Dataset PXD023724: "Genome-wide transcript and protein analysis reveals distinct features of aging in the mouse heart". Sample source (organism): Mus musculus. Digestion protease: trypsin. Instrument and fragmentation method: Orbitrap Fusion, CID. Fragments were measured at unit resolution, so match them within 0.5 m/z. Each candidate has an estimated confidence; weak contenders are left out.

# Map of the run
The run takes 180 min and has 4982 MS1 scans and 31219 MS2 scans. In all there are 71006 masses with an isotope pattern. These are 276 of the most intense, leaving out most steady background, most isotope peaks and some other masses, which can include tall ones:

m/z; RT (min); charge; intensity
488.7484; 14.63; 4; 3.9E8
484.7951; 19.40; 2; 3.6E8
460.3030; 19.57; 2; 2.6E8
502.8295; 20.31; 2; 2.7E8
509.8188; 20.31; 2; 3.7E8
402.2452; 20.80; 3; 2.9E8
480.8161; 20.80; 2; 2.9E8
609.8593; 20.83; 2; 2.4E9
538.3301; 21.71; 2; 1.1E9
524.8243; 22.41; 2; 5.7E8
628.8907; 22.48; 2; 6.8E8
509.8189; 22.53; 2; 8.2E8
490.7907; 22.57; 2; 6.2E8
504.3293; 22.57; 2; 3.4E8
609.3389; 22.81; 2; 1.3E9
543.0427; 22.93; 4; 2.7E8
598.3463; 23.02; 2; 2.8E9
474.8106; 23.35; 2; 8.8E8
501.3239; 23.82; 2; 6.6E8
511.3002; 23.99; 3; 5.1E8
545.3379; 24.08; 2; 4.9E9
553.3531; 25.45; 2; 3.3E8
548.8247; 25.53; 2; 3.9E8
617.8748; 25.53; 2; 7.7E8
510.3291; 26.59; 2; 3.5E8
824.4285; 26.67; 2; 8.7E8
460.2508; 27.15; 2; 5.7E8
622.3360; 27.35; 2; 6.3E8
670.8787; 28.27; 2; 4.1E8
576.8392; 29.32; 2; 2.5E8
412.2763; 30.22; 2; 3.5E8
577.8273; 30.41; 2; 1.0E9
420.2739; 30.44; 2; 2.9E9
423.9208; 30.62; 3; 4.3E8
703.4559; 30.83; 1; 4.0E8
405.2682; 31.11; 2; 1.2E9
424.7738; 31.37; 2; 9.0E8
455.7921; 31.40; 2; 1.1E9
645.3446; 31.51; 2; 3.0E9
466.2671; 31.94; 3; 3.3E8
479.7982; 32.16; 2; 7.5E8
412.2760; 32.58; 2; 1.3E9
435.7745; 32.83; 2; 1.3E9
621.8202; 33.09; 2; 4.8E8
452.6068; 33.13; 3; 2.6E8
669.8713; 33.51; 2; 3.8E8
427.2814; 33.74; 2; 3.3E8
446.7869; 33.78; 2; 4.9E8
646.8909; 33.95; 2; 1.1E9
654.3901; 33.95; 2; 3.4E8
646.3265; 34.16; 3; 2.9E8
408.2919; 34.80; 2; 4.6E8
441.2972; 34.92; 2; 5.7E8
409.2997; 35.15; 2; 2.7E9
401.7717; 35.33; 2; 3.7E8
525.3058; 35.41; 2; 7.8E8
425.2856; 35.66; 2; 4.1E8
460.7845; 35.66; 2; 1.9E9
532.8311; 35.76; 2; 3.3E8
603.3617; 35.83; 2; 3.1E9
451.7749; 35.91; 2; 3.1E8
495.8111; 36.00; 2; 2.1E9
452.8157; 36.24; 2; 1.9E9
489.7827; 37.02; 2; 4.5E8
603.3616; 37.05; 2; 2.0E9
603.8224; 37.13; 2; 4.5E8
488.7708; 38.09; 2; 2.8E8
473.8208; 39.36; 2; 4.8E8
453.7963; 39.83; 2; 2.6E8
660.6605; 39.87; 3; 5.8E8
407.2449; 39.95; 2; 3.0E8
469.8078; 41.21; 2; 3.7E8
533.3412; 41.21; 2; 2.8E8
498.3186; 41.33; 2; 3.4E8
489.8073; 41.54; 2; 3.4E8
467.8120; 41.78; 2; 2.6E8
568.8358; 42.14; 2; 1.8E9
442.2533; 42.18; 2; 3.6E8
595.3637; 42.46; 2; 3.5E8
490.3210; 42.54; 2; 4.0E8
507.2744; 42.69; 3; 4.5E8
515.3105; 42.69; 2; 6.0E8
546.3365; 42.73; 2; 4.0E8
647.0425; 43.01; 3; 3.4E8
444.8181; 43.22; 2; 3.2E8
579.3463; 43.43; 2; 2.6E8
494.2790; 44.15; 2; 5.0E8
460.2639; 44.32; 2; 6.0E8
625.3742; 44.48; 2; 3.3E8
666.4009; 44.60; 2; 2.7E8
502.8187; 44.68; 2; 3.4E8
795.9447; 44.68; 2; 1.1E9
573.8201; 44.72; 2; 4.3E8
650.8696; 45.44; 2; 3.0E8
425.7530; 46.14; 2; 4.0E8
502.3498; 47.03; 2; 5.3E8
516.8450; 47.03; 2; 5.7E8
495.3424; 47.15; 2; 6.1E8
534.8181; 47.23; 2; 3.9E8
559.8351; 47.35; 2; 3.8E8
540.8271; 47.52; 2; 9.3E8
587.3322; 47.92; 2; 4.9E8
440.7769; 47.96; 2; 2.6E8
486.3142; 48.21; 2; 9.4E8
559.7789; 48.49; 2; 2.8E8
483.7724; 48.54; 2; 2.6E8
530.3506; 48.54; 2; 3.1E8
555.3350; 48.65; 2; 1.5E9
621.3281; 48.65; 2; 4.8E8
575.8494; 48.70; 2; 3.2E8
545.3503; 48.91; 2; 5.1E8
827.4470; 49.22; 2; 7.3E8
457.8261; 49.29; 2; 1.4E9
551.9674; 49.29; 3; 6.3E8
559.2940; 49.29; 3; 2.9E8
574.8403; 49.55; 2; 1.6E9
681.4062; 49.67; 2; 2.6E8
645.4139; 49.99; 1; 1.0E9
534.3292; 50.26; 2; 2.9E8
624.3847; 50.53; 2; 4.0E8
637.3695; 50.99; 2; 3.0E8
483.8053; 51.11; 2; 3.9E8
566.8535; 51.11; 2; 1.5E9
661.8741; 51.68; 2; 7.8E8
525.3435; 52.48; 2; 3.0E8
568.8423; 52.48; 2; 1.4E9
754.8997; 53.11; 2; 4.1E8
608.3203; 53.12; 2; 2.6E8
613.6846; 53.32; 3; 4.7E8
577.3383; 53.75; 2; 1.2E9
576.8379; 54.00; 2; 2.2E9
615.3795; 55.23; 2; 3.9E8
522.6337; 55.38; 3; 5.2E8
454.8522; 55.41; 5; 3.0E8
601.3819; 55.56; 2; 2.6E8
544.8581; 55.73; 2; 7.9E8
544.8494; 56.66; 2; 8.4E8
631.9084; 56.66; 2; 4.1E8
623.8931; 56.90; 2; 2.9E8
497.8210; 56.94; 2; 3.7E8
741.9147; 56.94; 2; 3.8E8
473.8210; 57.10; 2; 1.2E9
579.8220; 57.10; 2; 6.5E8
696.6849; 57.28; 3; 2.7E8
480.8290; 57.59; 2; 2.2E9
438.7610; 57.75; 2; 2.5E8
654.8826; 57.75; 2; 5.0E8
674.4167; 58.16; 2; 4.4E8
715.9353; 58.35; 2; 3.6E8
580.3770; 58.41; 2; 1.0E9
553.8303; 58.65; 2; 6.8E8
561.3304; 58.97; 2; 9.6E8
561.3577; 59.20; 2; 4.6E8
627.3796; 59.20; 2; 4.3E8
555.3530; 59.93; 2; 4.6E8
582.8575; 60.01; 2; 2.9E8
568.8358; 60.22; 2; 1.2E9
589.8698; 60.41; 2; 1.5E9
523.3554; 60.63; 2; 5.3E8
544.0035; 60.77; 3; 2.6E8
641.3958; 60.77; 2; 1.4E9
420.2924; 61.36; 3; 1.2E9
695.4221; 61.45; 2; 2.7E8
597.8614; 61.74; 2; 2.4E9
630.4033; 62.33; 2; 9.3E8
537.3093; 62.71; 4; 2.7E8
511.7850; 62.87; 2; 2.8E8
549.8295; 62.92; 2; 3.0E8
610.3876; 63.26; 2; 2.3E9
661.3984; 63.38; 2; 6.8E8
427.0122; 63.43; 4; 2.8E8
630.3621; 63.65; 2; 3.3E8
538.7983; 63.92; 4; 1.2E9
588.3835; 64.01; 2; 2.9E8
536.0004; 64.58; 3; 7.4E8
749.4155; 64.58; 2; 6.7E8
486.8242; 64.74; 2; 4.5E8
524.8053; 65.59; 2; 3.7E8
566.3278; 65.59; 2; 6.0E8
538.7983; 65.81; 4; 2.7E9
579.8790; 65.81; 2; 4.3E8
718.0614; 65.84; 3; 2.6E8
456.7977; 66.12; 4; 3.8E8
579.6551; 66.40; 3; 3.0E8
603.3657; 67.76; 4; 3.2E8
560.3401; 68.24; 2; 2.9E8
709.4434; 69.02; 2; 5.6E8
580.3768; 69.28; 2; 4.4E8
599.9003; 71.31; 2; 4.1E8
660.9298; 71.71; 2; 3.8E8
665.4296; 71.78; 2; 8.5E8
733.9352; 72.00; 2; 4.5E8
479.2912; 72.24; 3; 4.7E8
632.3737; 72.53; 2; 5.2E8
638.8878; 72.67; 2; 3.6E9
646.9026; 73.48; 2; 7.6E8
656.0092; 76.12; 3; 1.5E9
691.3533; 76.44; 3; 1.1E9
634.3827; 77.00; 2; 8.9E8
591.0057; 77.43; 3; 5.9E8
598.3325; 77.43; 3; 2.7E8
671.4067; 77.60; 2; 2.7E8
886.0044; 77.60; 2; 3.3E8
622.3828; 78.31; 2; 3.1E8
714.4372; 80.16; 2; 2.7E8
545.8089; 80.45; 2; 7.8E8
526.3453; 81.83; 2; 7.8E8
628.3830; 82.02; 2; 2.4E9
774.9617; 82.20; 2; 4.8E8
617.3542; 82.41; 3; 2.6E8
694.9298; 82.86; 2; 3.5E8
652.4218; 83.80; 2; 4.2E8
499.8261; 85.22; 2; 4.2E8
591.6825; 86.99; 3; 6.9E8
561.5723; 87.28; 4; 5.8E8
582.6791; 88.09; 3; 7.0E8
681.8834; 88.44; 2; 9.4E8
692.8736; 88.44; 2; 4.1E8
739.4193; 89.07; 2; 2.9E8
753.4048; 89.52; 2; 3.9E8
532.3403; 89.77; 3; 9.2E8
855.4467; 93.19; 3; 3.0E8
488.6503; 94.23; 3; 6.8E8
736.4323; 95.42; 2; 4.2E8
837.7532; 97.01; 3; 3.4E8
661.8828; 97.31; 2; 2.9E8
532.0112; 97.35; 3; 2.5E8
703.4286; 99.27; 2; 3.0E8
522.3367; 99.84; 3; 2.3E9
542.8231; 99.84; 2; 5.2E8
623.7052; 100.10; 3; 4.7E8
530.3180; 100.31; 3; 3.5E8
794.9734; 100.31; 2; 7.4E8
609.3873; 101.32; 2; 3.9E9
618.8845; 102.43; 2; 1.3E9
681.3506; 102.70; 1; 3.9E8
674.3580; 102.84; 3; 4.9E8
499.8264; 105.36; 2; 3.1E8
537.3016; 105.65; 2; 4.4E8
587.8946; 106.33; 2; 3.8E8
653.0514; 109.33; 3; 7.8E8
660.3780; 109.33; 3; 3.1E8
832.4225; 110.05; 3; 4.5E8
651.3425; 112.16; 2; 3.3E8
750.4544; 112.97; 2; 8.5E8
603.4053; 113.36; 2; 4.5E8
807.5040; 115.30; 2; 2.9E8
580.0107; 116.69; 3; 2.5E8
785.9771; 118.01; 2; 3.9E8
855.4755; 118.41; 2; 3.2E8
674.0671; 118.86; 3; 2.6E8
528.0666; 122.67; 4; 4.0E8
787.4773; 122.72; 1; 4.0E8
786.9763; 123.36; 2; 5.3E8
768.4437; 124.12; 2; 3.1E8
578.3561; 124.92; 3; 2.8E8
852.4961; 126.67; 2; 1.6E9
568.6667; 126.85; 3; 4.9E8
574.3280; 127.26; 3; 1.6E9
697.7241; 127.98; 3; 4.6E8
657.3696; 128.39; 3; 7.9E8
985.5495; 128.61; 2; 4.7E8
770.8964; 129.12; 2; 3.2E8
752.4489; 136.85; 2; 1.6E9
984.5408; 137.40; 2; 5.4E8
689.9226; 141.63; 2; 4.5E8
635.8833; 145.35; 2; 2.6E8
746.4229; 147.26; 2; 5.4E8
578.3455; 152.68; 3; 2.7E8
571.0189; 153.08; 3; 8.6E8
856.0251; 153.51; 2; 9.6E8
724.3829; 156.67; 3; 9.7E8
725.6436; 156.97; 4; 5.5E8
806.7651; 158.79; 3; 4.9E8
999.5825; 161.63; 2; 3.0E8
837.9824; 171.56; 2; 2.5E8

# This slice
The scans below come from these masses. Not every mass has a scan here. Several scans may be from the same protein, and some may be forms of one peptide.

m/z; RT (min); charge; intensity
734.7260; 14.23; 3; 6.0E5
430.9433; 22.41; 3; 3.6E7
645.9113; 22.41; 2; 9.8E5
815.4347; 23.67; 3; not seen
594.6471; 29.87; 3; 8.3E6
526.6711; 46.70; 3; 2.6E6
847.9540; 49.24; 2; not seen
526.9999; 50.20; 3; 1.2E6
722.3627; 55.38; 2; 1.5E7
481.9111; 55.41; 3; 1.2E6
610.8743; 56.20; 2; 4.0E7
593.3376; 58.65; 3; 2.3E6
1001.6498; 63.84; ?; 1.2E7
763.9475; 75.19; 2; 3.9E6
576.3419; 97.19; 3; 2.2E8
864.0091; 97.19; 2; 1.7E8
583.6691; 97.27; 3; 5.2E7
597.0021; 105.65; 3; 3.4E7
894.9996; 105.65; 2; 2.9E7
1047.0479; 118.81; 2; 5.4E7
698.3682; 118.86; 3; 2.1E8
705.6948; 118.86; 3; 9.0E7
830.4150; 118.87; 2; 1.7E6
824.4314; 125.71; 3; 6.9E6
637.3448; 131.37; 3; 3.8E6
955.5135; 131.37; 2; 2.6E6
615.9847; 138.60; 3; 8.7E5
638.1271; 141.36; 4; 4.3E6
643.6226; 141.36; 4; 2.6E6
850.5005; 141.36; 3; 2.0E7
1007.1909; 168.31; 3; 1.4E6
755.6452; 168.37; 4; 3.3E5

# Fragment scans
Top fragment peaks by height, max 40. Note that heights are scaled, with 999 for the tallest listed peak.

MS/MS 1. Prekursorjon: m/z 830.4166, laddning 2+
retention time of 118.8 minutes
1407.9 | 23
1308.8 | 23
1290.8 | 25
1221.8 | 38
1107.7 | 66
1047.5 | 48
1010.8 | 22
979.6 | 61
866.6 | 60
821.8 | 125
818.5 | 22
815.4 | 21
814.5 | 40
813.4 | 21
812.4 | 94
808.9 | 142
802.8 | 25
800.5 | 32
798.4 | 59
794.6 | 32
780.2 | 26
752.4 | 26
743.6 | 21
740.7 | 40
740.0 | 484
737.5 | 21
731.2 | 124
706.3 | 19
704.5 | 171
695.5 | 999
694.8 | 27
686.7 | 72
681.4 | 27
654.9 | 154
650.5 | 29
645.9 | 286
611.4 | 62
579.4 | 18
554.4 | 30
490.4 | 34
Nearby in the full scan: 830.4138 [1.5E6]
Top hit: (+229.16)-YWASELQNSVAY 0.90
Peak assignments:
579.4  b2
650.5  b3
681.4  y6
737.5  b4
794.6  y7
821.8  parent-H2O++
866.6  b5
979.6  b6
1107.7  b7
1221.8  b8
1290.8  b9-H2O
1308.8  b9
1407.9  b10

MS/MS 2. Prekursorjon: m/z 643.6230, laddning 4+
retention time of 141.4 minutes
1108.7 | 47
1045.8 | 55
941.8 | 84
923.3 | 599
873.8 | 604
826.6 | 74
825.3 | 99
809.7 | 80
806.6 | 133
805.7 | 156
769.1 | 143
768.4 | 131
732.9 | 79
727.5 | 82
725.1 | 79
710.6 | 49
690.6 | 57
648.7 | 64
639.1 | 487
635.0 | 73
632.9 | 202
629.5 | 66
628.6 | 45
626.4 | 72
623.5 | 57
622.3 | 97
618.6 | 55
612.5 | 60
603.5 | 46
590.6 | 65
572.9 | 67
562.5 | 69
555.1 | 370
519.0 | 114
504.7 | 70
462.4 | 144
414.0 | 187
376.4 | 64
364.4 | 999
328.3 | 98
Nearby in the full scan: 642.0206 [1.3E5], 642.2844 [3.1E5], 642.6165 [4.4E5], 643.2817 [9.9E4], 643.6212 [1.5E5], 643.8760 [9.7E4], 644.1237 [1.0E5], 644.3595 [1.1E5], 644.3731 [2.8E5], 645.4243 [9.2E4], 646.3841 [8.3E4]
Top hit: no confident match

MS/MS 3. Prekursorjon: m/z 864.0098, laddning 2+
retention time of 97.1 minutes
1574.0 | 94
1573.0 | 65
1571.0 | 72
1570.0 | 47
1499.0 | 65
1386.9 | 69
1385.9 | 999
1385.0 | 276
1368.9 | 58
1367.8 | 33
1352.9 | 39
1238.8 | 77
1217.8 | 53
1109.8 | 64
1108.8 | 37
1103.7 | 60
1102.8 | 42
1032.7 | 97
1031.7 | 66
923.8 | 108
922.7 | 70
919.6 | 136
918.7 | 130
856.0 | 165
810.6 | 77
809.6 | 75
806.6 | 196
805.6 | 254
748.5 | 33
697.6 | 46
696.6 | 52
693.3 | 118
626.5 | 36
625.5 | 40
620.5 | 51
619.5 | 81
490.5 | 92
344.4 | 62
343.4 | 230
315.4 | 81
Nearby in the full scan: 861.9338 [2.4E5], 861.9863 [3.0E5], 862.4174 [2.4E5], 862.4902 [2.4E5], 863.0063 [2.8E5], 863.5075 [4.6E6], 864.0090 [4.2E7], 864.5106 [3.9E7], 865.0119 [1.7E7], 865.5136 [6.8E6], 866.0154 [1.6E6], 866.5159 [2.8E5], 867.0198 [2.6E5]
Top hit: (+229.16)-LPANALLGEENK(+229.16) 0.99
Peak assignments:
315.4  a1
343.4  b1
490.5  y2
619.5  y3
625.5  b4
693.3  y11++
696.6  b5
748.5  y4
805.6  y5
809.6  b6
856.0  parent-NH3++
918.7  y6
922.7  b7
1031.7  y7
1102.8  y8
1108.8  b9
1367.8  y11-NH3
1385.0  y11

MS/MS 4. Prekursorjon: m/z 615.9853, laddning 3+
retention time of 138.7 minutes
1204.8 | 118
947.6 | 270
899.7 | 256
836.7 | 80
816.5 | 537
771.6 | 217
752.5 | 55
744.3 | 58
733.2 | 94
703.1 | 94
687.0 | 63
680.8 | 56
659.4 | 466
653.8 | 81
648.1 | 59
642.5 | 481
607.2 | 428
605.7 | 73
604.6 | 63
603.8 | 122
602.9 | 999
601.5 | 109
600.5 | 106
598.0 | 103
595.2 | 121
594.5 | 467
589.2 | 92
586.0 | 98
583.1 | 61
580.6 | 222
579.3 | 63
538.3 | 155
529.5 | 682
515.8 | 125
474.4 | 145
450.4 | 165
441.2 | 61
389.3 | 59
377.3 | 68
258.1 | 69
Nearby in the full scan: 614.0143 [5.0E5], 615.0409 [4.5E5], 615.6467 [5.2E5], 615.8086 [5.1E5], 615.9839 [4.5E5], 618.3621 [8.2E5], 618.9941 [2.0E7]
Top hit: (+229.16)-FYYLMQELPQER 0.99
Peak assignments:
377.3  b1
441.2  y7-H2O++
450.4  y7++
474.4  b5++
515.8  y8++
529.5  y4
538.3  b6++
602.9  b7++
642.5  y5
653.8  y10++
659.4  b8++
771.6  y6
816.5  b4
836.7  b11++
899.7  y7
947.6  b5
1204.8  b7

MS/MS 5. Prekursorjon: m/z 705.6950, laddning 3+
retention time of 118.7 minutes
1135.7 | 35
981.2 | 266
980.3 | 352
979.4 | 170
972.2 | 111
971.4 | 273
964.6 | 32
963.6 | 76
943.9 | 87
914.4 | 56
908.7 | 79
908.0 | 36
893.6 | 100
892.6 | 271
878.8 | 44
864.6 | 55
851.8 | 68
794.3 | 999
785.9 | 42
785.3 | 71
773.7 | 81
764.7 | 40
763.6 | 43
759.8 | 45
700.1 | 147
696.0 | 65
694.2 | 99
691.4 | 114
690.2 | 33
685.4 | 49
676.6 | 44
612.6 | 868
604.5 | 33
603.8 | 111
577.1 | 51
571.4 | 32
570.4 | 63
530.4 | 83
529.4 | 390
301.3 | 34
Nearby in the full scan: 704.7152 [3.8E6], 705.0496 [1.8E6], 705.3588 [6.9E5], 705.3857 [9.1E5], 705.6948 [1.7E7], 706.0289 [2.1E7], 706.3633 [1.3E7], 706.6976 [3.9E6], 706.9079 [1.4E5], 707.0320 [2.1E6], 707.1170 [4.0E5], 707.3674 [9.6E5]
Top hit: not identified

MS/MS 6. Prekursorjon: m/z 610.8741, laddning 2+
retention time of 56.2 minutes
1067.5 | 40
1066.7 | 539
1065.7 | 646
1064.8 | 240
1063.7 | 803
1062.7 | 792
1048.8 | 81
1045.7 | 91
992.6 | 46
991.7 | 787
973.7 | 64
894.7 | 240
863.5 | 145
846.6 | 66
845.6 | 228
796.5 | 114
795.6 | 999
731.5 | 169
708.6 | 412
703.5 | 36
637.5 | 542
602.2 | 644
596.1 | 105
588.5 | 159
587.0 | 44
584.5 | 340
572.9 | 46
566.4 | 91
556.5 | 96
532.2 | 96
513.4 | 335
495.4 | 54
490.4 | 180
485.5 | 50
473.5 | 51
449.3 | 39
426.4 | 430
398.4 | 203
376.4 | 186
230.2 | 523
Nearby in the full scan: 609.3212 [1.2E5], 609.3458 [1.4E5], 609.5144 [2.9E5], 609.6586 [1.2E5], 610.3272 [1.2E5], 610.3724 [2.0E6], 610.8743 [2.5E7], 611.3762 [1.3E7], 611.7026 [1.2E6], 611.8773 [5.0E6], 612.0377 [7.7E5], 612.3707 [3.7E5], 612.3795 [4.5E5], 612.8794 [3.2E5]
Top hit: (+229.16)-PVSAFNK(+229.16) 0.99
Peak assignments:
376.4  y1
398.4  a2
426.4  b2
473.5  y2-NH3
485.5  a3
490.4  y2
495.4  b3-H2O
513.4  b3
556.5  a4
566.4  b4-H2O
584.5  b4
602.2  parent-H2O++
637.5  y3
703.5  a5
708.6  y4
731.5  b5
795.6  y5
796.5  y5 isotope
845.6  b6
846.6  b6 isotope
894.7  y6

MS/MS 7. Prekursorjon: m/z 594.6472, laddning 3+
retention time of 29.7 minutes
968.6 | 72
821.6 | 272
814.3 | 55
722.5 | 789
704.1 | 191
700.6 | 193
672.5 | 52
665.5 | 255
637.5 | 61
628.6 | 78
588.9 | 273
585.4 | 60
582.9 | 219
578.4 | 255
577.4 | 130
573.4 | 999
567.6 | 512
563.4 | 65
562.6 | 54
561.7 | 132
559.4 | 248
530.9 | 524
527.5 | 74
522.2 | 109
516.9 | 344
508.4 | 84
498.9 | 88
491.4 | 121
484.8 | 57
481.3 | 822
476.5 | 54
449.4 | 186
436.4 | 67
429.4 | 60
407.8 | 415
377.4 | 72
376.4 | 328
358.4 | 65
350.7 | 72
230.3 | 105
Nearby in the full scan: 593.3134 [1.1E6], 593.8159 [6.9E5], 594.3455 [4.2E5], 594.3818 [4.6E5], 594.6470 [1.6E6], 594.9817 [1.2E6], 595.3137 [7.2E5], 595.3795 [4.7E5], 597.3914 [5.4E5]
Top hit: (+229.16)-VFSHNM(+15.99)VGSSDK(+229.16) 0.99
Peak assignments:
350.7  b4++
358.4  y1-H2O
376.4  y1
377.4  y1 isotope
407.8  b5++
436.4  y10+++
476.5  b2
481.3  b6++
484.8  y7++
491.4  y2
530.9  b7++
559.4  b8++
563.4  b3
578.4  y3
588.9  parent-H2O+++
637.5  b10-H2O++
665.5  y4
672.5  a4
700.6  b4
704.1  b11++
722.5  y5
821.6  y6
968.6  y7

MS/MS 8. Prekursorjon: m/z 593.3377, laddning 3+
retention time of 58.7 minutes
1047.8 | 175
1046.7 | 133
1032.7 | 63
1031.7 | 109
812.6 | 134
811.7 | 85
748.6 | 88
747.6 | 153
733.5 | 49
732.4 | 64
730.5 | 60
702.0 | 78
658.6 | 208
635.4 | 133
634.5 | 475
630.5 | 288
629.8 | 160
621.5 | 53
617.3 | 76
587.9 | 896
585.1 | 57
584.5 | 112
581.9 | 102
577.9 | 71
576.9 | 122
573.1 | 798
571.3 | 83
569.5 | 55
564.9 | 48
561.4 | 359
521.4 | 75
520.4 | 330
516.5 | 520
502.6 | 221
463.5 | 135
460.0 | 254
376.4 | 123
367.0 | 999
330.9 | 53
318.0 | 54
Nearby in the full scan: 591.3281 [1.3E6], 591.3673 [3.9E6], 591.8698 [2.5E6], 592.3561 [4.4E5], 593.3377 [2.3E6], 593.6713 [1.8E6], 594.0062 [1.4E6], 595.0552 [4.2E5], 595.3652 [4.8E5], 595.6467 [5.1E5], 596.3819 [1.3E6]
Top hit: (+229.16)-RSGSDWILNGSK(+229.16) 0.99
Peak assignments:
318.0  y4++
367.0  b5++
376.4  y1
460.0  b6++
463.5  y2
516.5  b7++
520.4  y3
521.4  y3 isotope
573.1  b8++
629.8  b9++
634.5  y4
635.4  y4 isotope
658.6  b10++
702.0  b11++
730.5  y5-NH3
732.4  b5
747.6  y5
748.6  y5 isotope
1031.7  b7
1032.7  b7 isotope
1046.7  y7

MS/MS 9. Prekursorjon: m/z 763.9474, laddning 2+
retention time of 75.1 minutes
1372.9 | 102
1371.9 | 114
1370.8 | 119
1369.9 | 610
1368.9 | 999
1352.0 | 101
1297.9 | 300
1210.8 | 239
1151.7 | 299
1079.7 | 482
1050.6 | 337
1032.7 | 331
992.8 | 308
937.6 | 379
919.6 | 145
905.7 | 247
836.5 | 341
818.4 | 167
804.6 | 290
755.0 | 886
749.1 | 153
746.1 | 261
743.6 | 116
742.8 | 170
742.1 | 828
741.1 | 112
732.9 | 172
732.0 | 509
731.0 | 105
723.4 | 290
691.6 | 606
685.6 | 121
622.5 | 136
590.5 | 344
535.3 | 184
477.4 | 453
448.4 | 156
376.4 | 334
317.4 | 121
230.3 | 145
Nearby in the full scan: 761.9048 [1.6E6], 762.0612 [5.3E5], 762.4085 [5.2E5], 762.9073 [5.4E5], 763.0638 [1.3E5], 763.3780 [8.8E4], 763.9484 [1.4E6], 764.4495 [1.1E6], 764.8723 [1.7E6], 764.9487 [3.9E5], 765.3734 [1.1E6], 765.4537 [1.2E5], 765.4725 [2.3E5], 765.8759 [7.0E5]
Top hit: (+229.16)-SMSSTLTLTK(+229.16) 0.99
Peak assignments:
317.4  b1
376.4  y1
448.4  b2
477.4  y2
535.3  b3
590.5  y3
622.5  b4
691.6  y4
723.4  b5
755.0  parent-H2O++
804.6  y5
818.4  b6-H2O
836.5  b6
905.7  y6
919.6  b7-H2O
937.6  b7
992.8  y7
1032.7  b8-H2O
1050.6  b8
1079.7  y8
1151.7  b9
1210.8  y9

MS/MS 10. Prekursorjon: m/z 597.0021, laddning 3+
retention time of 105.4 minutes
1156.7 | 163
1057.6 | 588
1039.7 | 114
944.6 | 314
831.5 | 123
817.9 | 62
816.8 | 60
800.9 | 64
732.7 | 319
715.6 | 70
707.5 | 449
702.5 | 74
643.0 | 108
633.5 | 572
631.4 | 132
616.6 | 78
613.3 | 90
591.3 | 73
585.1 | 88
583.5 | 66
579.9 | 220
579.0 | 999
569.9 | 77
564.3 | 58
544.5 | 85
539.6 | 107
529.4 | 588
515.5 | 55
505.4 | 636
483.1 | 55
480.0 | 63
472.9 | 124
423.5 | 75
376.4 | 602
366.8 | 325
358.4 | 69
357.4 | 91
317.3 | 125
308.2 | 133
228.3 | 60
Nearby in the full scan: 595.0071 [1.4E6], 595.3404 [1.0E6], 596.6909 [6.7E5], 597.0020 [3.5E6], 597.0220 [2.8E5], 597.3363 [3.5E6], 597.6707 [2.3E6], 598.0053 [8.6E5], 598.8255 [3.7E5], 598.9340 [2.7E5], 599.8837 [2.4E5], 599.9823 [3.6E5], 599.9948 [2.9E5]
Top hit: TSGGQSLAELIVQEK(+229.16) 0.99
Peak assignments:
228.3  b3-H2O
317.3  y3++
366.8  y4++
376.4  y1
423.5  y5++
472.9  b10++
480.0  y6++
505.4  y2
529.4  b11++
544.5  y7++
569.9  b12-H2O++
579.0  b12++
591.3  parent-H2O+++
613.3  b7-H2O
616.6  y3-NH3
631.4  b7
633.5  y3
643.0  b13++
702.5  b8
707.5  b14++
715.6  y4-NH3
732.7  y4
831.5  b9
944.6  b10
1039.7  b11-H2O
1057.6  b11
1156.7  b12

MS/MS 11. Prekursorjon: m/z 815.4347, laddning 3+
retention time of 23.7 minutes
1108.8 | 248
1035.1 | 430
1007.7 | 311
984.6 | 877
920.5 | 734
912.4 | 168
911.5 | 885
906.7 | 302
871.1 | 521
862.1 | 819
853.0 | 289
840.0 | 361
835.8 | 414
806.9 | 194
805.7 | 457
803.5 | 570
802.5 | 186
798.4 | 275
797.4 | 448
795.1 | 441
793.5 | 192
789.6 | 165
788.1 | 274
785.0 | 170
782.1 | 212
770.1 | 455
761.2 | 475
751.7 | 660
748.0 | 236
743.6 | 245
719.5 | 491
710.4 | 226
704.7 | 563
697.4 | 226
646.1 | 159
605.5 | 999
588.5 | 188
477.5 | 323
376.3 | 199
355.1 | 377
Top hit: (+229.16)-RLEN(+0.98)GSSSSSTTTTTVQTK(+229.16) 0.90
Peak assignments:
376.3  y1
477.5  y2
588.5  y3-NH3
605.5  y3
704.7  y4
719.5  b12++
743.6  b4
770.1  b13++
805.7  y5
871.1  b15++
906.7  y6
920.5  b16++
984.6  b17++
1007.7  y7
1035.1  b18++
1108.8  y8

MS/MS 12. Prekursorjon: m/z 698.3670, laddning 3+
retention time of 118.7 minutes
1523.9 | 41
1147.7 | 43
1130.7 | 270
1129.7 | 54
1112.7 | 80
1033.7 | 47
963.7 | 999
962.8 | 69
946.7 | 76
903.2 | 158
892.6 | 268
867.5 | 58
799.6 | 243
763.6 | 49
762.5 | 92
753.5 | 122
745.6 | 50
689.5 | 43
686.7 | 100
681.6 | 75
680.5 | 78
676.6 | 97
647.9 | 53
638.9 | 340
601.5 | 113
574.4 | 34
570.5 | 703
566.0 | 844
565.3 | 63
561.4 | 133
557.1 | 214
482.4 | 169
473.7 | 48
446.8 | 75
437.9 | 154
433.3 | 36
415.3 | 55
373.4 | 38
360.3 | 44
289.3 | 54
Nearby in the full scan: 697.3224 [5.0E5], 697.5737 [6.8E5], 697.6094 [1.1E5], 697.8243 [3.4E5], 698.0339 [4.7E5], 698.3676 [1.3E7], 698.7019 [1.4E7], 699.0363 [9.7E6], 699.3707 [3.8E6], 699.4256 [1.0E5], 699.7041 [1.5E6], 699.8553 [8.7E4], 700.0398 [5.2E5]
Top hit: (+229.16)-ALDFSEAPSFTQPLANR 0.99
Peak assignments:
289.3  y2
360.3  y3
446.8  b6++
482.4  b7++
557.1  y10-H2O++
566.0  y10++
570.5  y5
574.4  b9++
601.5  y11++
638.9  b10-H2O++
647.9  b10++
676.6  b4
680.5  y6-H2O
689.5  b11-H2O++
745.6  b5-H2O
753.5  b12-H2O++
762.5  b12++
763.6  b5
799.6  y7
867.5  b14++
892.6  b6
903.2  b15++
946.7  y8
963.7  b7
1033.7  y9
1112.7  y10-H2O
1129.7  b9-H2O
1130.7  y10
1147.7  b9
1523.9  b12

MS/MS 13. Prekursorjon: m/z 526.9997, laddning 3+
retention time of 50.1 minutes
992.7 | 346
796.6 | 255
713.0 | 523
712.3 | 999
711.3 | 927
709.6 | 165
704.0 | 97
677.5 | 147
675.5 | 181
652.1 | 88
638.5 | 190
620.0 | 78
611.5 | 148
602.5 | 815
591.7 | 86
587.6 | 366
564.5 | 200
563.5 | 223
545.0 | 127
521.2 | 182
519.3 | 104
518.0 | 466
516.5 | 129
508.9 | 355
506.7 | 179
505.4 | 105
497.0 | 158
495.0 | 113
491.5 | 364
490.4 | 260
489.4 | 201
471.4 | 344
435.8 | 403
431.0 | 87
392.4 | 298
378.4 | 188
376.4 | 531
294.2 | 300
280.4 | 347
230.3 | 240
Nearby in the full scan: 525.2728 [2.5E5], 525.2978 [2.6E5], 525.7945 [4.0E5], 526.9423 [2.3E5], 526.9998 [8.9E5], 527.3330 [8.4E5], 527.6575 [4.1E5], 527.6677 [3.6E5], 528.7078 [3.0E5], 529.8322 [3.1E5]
Top hit: (+229.16)-K(+229.16)PVSAFN(+0.98)K(+229.16) 0.99
Peak assignments:
294.2  b1++
376.4  y1
392.4  b3++
435.8  b4++
471.4  b5++
491.5  y2
497.0  y7++
521.2  parent-H2O+++
545.0  b6++
587.6  b1
602.5  b7++
638.5  y3
709.6  y4
796.6  y5
992.7  y7

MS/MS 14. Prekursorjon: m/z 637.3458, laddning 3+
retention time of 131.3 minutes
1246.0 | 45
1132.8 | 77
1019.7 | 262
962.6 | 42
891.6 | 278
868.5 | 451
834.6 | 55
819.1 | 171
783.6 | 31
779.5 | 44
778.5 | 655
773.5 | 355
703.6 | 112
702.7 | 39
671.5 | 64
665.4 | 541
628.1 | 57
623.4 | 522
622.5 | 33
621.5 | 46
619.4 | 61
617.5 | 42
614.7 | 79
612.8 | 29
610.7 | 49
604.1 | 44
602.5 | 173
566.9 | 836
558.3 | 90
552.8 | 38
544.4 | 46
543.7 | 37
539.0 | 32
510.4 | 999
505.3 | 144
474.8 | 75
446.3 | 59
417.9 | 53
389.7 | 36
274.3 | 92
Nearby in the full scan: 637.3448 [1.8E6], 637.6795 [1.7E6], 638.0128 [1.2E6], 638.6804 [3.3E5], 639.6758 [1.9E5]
Top hit: (+229.16)-SIIAGYNAILC(+57.02)C(+57.02)AVR 0.99
Peak assignments:
274.3  y2
389.7  y6++
446.3  y7++
474.8  b7++
505.3  y4
510.4  b8++
539.0  y9++
566.9  b9++
623.4  b10++
665.4  y5
671.5  b5
703.6  b11++
778.5  y6
779.5  y6 isotope
783.6  b12++
819.1  b13++
834.6  b6
868.5  b14++
891.6  y7
962.6  y8
1019.7  b8
1132.8  b9

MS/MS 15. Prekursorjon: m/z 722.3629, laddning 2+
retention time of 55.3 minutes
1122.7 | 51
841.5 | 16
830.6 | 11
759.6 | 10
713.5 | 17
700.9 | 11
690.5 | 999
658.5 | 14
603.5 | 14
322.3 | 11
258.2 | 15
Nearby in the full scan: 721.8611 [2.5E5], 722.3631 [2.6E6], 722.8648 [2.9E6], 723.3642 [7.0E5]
Top hit: (+229.16)-MIEGVAYEM(+15.99)R 0.90
Peak assignments:
322.3  y2
603.5  b3
759.6  b5
830.6  b6
1122.7  b8

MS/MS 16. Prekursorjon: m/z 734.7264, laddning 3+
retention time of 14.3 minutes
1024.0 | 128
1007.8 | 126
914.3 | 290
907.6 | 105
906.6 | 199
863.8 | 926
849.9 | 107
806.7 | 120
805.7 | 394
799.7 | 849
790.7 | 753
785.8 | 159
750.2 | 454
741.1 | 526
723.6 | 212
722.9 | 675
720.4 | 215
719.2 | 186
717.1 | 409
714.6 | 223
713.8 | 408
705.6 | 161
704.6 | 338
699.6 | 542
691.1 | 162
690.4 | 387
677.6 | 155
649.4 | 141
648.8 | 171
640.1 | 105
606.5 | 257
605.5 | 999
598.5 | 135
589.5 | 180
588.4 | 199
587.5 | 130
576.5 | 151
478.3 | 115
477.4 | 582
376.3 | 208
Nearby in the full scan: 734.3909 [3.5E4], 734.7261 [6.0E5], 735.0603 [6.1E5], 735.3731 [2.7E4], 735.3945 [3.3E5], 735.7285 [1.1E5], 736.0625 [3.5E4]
Top hit: (+229.16)-RDGSSSSSTTTTTVQTK(+229.16) 0.99
Peak assignments:
376.3  y1
477.4  y2
478.3  y2 isotope
587.5  y3-H2O
588.4  y3-NH3
598.5  b10++
605.5  y3 or y9++
640.1  b11-H2O++ or y10-H2O++
648.8  b11++ or y10++
690.4  b12-H2O++
699.6  b12++
704.6  y4
705.6  y4 isotope
714.6  b5-H2O
741.1  b13-H2O++
750.2  b13++
790.7  b14-H2O++
799.7  b14++
805.7  y5
806.7  y5 isotope
863.8  b15++
906.6  b7 or y6
914.3  b16++
1007.8  y7

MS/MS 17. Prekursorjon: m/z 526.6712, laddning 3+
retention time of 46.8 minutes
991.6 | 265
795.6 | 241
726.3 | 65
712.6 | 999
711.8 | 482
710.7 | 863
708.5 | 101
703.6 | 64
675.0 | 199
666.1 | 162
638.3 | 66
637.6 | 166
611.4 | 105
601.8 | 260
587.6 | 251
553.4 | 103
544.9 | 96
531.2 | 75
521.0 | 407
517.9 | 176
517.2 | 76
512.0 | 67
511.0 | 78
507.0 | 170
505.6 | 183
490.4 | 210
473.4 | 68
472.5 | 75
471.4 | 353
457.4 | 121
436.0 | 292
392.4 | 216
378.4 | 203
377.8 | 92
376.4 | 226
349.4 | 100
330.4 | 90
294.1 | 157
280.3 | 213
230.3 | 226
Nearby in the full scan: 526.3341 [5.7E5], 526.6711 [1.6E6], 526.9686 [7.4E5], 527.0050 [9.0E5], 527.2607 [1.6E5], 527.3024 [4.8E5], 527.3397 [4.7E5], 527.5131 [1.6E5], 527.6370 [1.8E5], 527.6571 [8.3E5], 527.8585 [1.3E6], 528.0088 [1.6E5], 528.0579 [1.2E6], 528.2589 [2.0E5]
Compared with scan 13, the neutral mass is about 0.99 Da lighter. The peaks in common include that scan's b1, b3++, b4++, b5++, b6++ and y1.
Top hit: (+229.16)-K(+229.16)PVSAFNK(+229.16) 0.99
Peak assignments:
376.4  y1
392.4  b3++
436.0  b4++
471.4  b5++
490.4  y2
521.0  parent-H2O+++
544.9  b6++
587.6  b1
601.8  b7++
637.6  y3
708.5  y4
795.6  y5
991.6  y7

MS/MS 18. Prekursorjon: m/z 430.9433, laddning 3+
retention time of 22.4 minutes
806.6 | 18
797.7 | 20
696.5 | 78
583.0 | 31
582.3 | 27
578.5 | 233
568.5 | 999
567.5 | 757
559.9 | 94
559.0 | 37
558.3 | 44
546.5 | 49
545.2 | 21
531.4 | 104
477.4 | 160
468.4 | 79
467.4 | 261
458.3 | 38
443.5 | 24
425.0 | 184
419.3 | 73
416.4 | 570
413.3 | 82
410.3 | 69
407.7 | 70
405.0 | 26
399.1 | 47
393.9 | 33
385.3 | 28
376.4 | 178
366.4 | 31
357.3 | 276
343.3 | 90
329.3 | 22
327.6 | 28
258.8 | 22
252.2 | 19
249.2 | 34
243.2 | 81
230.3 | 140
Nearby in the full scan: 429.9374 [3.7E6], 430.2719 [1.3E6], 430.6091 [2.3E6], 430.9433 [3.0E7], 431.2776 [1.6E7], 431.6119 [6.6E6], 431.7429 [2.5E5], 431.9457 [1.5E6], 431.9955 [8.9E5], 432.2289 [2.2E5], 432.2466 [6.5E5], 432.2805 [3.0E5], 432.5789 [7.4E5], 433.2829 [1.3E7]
Top hit: (+229.16)-VRVETTK(+229.16) 0.99
Peak assignments:
243.2  b2++
329.3  b1
357.3  b4++
376.4  y1
425.0  parent-H2O+++
458.3  b6++
467.4  b2-H2O
477.4  y2
567.5  b3-NH3
578.5  y3
806.6  y5

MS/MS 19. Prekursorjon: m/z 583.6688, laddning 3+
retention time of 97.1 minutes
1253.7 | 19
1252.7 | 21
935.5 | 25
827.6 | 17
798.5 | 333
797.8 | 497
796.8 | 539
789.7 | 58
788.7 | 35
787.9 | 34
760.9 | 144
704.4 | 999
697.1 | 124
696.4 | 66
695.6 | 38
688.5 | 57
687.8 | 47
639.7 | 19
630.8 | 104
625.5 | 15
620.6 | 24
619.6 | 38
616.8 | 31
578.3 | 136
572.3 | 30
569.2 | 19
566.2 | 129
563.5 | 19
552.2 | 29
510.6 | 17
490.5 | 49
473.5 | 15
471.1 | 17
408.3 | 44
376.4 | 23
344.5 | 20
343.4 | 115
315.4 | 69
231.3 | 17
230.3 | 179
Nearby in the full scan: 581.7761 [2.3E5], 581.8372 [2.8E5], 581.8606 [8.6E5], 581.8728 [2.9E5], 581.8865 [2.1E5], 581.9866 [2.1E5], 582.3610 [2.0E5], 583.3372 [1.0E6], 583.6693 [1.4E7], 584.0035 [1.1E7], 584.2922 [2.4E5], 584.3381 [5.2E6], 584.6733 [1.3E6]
Relative to scan 3, this peptide measures about 21.98 Da heavier. Shared peaks include scan 3's b1, b4, b5 and y3. Shifted by that mass, divided by the ion's charge: scan 3's y5 to 827.6, y11++ to 704.4.
Top hit: (+229.16)-LPANALLGEENK(+229.16) + a sodium ion in place of a proton (+21.982 Da) (site open) 0.90
Peak assignments:
315.4  a1
343.4  b1
376.4  y1
566.2  b9++
619.6  y3
625.5  b4
630.8  b10++
687.8  b11++
696.4  b5
704.4  y11++
827.6  y5

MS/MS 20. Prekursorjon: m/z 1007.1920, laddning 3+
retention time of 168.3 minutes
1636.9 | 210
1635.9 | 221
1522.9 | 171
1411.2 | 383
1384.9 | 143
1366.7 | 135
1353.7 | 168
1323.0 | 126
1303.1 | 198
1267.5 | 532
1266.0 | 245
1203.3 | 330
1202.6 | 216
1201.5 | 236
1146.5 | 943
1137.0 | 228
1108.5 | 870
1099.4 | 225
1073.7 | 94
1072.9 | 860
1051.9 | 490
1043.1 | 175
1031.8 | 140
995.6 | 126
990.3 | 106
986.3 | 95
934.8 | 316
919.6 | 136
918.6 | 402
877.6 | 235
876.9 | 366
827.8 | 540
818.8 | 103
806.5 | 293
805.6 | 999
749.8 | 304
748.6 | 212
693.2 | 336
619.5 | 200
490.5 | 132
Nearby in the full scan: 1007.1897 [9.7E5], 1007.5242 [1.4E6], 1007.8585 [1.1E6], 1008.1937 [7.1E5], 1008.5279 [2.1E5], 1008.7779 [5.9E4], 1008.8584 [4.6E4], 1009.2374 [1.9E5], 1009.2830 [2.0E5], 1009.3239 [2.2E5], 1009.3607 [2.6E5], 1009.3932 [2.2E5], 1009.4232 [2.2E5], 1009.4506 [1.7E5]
Relative to scan 3, this peptide measures about 1292.55 Da heavier. Recurring here: that scan's y2, y3, y4, y5, y6, y7, y11 and y11++. Shifted by that mass: scan 3's b1 to 1635.9 (b14 here).
Top hit: AQDTAELFFEDVRLPANALLGEENK(+229.16) 0.99
Peak assignments:
490.5  y2
619.5  y3
693.2  y11++
748.6  y4
749.8  y12++
805.6  y5
806.5  y5 isotope
818.8  b14++ or y13-H2O++
827.8  y13++
876.9  y14++
918.6  y6
919.6  y6 isotope
934.8  y15++
986.3  b18-H2O++
990.3  y16-H2O++
1031.8  y7
1051.9  b19++
1072.9  y17++
1099.4  b20-H2O++
1108.5  b20++
1137.0  b21++
1146.5  y18++
1201.5  b22++
1266.0  b23++
1267.5  y20++
1303.1  y21++
1323.0  b24++
1353.7  y22++
1366.7  b12
1384.9  y11
1411.2  y23++
1522.9  b13
1635.9  b14
1636.9  b14 isotope

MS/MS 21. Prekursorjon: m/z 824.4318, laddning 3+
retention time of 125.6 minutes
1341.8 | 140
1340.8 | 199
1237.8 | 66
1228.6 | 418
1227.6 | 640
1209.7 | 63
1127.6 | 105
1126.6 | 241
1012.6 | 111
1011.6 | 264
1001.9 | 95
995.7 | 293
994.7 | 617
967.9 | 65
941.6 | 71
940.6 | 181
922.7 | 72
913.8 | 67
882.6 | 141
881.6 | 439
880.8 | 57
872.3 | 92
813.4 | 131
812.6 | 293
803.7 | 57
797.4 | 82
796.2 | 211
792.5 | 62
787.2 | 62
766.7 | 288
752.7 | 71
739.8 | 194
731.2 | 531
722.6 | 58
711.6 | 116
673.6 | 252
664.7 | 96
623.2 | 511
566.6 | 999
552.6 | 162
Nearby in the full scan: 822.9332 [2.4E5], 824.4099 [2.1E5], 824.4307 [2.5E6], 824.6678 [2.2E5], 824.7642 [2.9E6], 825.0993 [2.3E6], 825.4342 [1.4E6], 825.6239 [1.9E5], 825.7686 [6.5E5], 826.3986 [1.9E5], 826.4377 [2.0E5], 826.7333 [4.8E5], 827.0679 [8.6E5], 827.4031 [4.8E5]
Top hit: (+229.16)-VYLFELHITDAQTTSAGGYR 0.99
Peak assignments:
566.6  b7++
623.2  y17+++ or b8++
673.6  b9++
711.6  y7
731.2  b10++
739.8  y14++
752.7  b4
766.7  b11++
787.2  y15-H2O++
796.2  y15++
812.6  y8
813.4  y8 isotope
872.3  b13-H2O++
881.6  b5
882.6  b5 isotope
940.6  y9
941.6  y9 isotope
994.7  b6
995.7  b6 isotope
1011.6  y10
1012.6  y10 isotope
1126.6  y11
1127.6  y11 isotope
1209.7  y12-H2O
1227.6  y12
1228.6  y12 isotope
1340.8  y13
1341.8  y13 isotope

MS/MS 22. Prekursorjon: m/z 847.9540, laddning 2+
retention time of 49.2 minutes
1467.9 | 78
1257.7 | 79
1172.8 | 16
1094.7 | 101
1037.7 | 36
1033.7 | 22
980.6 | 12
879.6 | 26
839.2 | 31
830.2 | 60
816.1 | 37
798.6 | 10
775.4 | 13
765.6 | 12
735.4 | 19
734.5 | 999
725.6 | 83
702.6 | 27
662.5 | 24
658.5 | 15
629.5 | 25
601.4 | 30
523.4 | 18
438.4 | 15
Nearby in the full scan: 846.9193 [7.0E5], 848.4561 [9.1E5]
Top hit: VQPIYGGTNEIM(+15.99)K(+229.16) 0.99
Peak assignments:
438.4  b4
523.4  y2
601.4  b5
629.5  y9++
658.5  b6
725.6  y11-H2O++
734.5  y11++
765.6  y4
839.2  parent-H2O++
879.6  y5
980.6  y6
1037.7  y7
1094.7  y8
1257.7  y9
1467.9  y11

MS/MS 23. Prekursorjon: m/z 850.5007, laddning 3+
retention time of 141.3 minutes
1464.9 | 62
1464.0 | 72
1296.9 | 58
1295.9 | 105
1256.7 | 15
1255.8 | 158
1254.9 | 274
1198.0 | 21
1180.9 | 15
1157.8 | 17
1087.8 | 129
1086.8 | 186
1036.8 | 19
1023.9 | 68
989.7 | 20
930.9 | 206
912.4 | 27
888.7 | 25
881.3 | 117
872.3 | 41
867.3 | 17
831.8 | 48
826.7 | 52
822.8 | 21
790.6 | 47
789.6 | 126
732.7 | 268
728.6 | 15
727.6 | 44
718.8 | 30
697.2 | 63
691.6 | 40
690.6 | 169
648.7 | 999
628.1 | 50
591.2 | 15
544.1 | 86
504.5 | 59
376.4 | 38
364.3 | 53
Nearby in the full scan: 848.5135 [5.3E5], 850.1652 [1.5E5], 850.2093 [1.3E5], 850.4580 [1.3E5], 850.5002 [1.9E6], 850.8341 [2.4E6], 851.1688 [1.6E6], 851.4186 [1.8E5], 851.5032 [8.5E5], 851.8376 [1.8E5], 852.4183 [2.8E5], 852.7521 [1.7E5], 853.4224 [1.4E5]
Top hit: (+229.16)-LRLDVPISGDPAPTVVWQK(+229.16) 0.99
Peak assignments:
364.3  b4++
376.4  y1
504.5  y2
544.1  y7++
628.1  y9++
648.7  b10++
690.6  y3
691.6  y3 isotope
697.2  b11++
727.6  b4
728.6  b4 isotope
732.7  b12++
789.6  y4
790.6  y4 isotope
822.8  b14-H2O++
826.7  b5
831.8  b14++
872.3  b15-H2O++
881.3  b15++
888.7  y5
912.4  y15++
930.9  b16++
989.7  y6
1023.9  b17++
1036.8  b7
1086.8  y7
1157.8  y8
1180.9  b9
1254.9  y9
1255.8  y9 isotope
1295.9  b10
1296.9  b10 isotope
1464.0  b12
1464.9  b12 isotope

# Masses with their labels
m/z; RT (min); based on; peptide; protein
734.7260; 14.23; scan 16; (+229.16)-RDGSSSSSTTTTTVQTK(+229.16); a variant or close relative of Smtn
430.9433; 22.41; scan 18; (+229.16)-VRVETTK(+229.16); Mybpc3
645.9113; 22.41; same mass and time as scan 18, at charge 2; (+229.16)-VRVETTK(+229.16); Mybpc3
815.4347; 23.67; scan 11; (+229.16)-RLEN(+0.98)GSSSSSTTTTTVQTK(+229.16); Smtn
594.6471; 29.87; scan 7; (+229.16)-VFSHNM(+15.99)VGSSDK(+229.16); Mybpc3
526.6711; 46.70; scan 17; (+229.16)-K(+229.16)PVSAFNK(+229.16); Mybpc3
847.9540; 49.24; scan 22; VQPIYGGTNEIM(+15.99)K(+229.16); Acadl
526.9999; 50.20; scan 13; (+229.16)-K(+229.16)PVSAFN(+0.98)K(+229.16); Mybpc3
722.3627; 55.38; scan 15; (+229.16)-MIEGVAYEM(+15.99)R; Mybpc3
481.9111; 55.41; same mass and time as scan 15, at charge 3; (+229.16)-MIEGVAYEM(+15.99)R; Mybpc3
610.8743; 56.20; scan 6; (+229.16)-PVSAFNK(+229.16); Mybpc3
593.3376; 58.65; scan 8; (+229.16)-RSGSDWILNGSK(+229.16); Acadl
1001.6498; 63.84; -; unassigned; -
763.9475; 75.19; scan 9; (+229.16)-SMSSTLTLTK(+229.16); Igkc
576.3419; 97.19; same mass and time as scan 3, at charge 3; (+229.16)-LPANALLGEENK(+229.16); Acadl
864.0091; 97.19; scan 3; (+229.16)-LPANALLGEENK(+229.16); Acadl
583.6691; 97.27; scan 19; (+229.16)-LPANALLGEENK(+229.16) plus a sodium ion in place of a proton (+21.982 Da), site not determined; Acadl
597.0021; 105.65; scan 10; TSGGQSLAELIVQEK(+229.16); Mybpc3
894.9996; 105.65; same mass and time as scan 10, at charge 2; TSGGQSLAELIVQEK(+229.16); Mybpc3
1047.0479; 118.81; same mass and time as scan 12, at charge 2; (+229.16)-ALDFSEAPSFTQPLANR; Mybpc3
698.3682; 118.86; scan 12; (+229.16)-ALDFSEAPSFTQPLANR; Mybpc3
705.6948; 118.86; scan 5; unassigned; -
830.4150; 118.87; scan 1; (+229.16)-YWASELQNSVAY; Acadl
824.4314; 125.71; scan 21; (+229.16)-VYLFELHITDAQTTSAGGYR; Mybpc3
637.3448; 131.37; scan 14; (+229.16)-SIIAGYNAILC(+57.02)C(+57.02)AVR; Mybpc3
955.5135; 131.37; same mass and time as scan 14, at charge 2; (+229.16)-SIIAGYNAILC(+57.02)C(+57.02)AVR; Mybpc3
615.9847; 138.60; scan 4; (+229.16)-FYYLMQELPQER; Acadl
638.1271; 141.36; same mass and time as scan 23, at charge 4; (+229.16)-LRLDVPISGDPAPTVVWQK(+229.16); Mybpc3
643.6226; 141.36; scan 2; unassigned; -
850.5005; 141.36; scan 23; (+229.16)-LRLDVPISGDPAPTVVWQK(+229.16); Mybpc3
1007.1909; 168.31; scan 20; AQDTAELFFEDVRLPANALLGEENK(+229.16); Acadl
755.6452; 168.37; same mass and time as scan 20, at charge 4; AQDTAELFFEDVRLPANALLGEENK(+229.16); Acadl

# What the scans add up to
- Scans 1, 3, 4, 8, 19, 20 and 22: 6 peptides of Long-chain specific acyl-CoA dehydrogenase, mitochondrial (Acadl, P51174). These scans cover residues 190-201, 255-279, 281-292, 370-381 and 407-419 of its 430 residues.
- Scans 6, 7, 10, 12, 13, 14, 15, 17, 18, 21 and 23: 10 peptides of Myosin-binding protein C, cardiac-type (Mybpc3, O70468). These scans cover residues 7-14, 217-236, 525-539, 663-681, 721-727, 832-841, 1135-1146 and 1170-1201 of its 1270 residues.
- Scans 11 and 16: 2 peptides of Smoothelin (Smtn, Q921U8) or of its close relatives.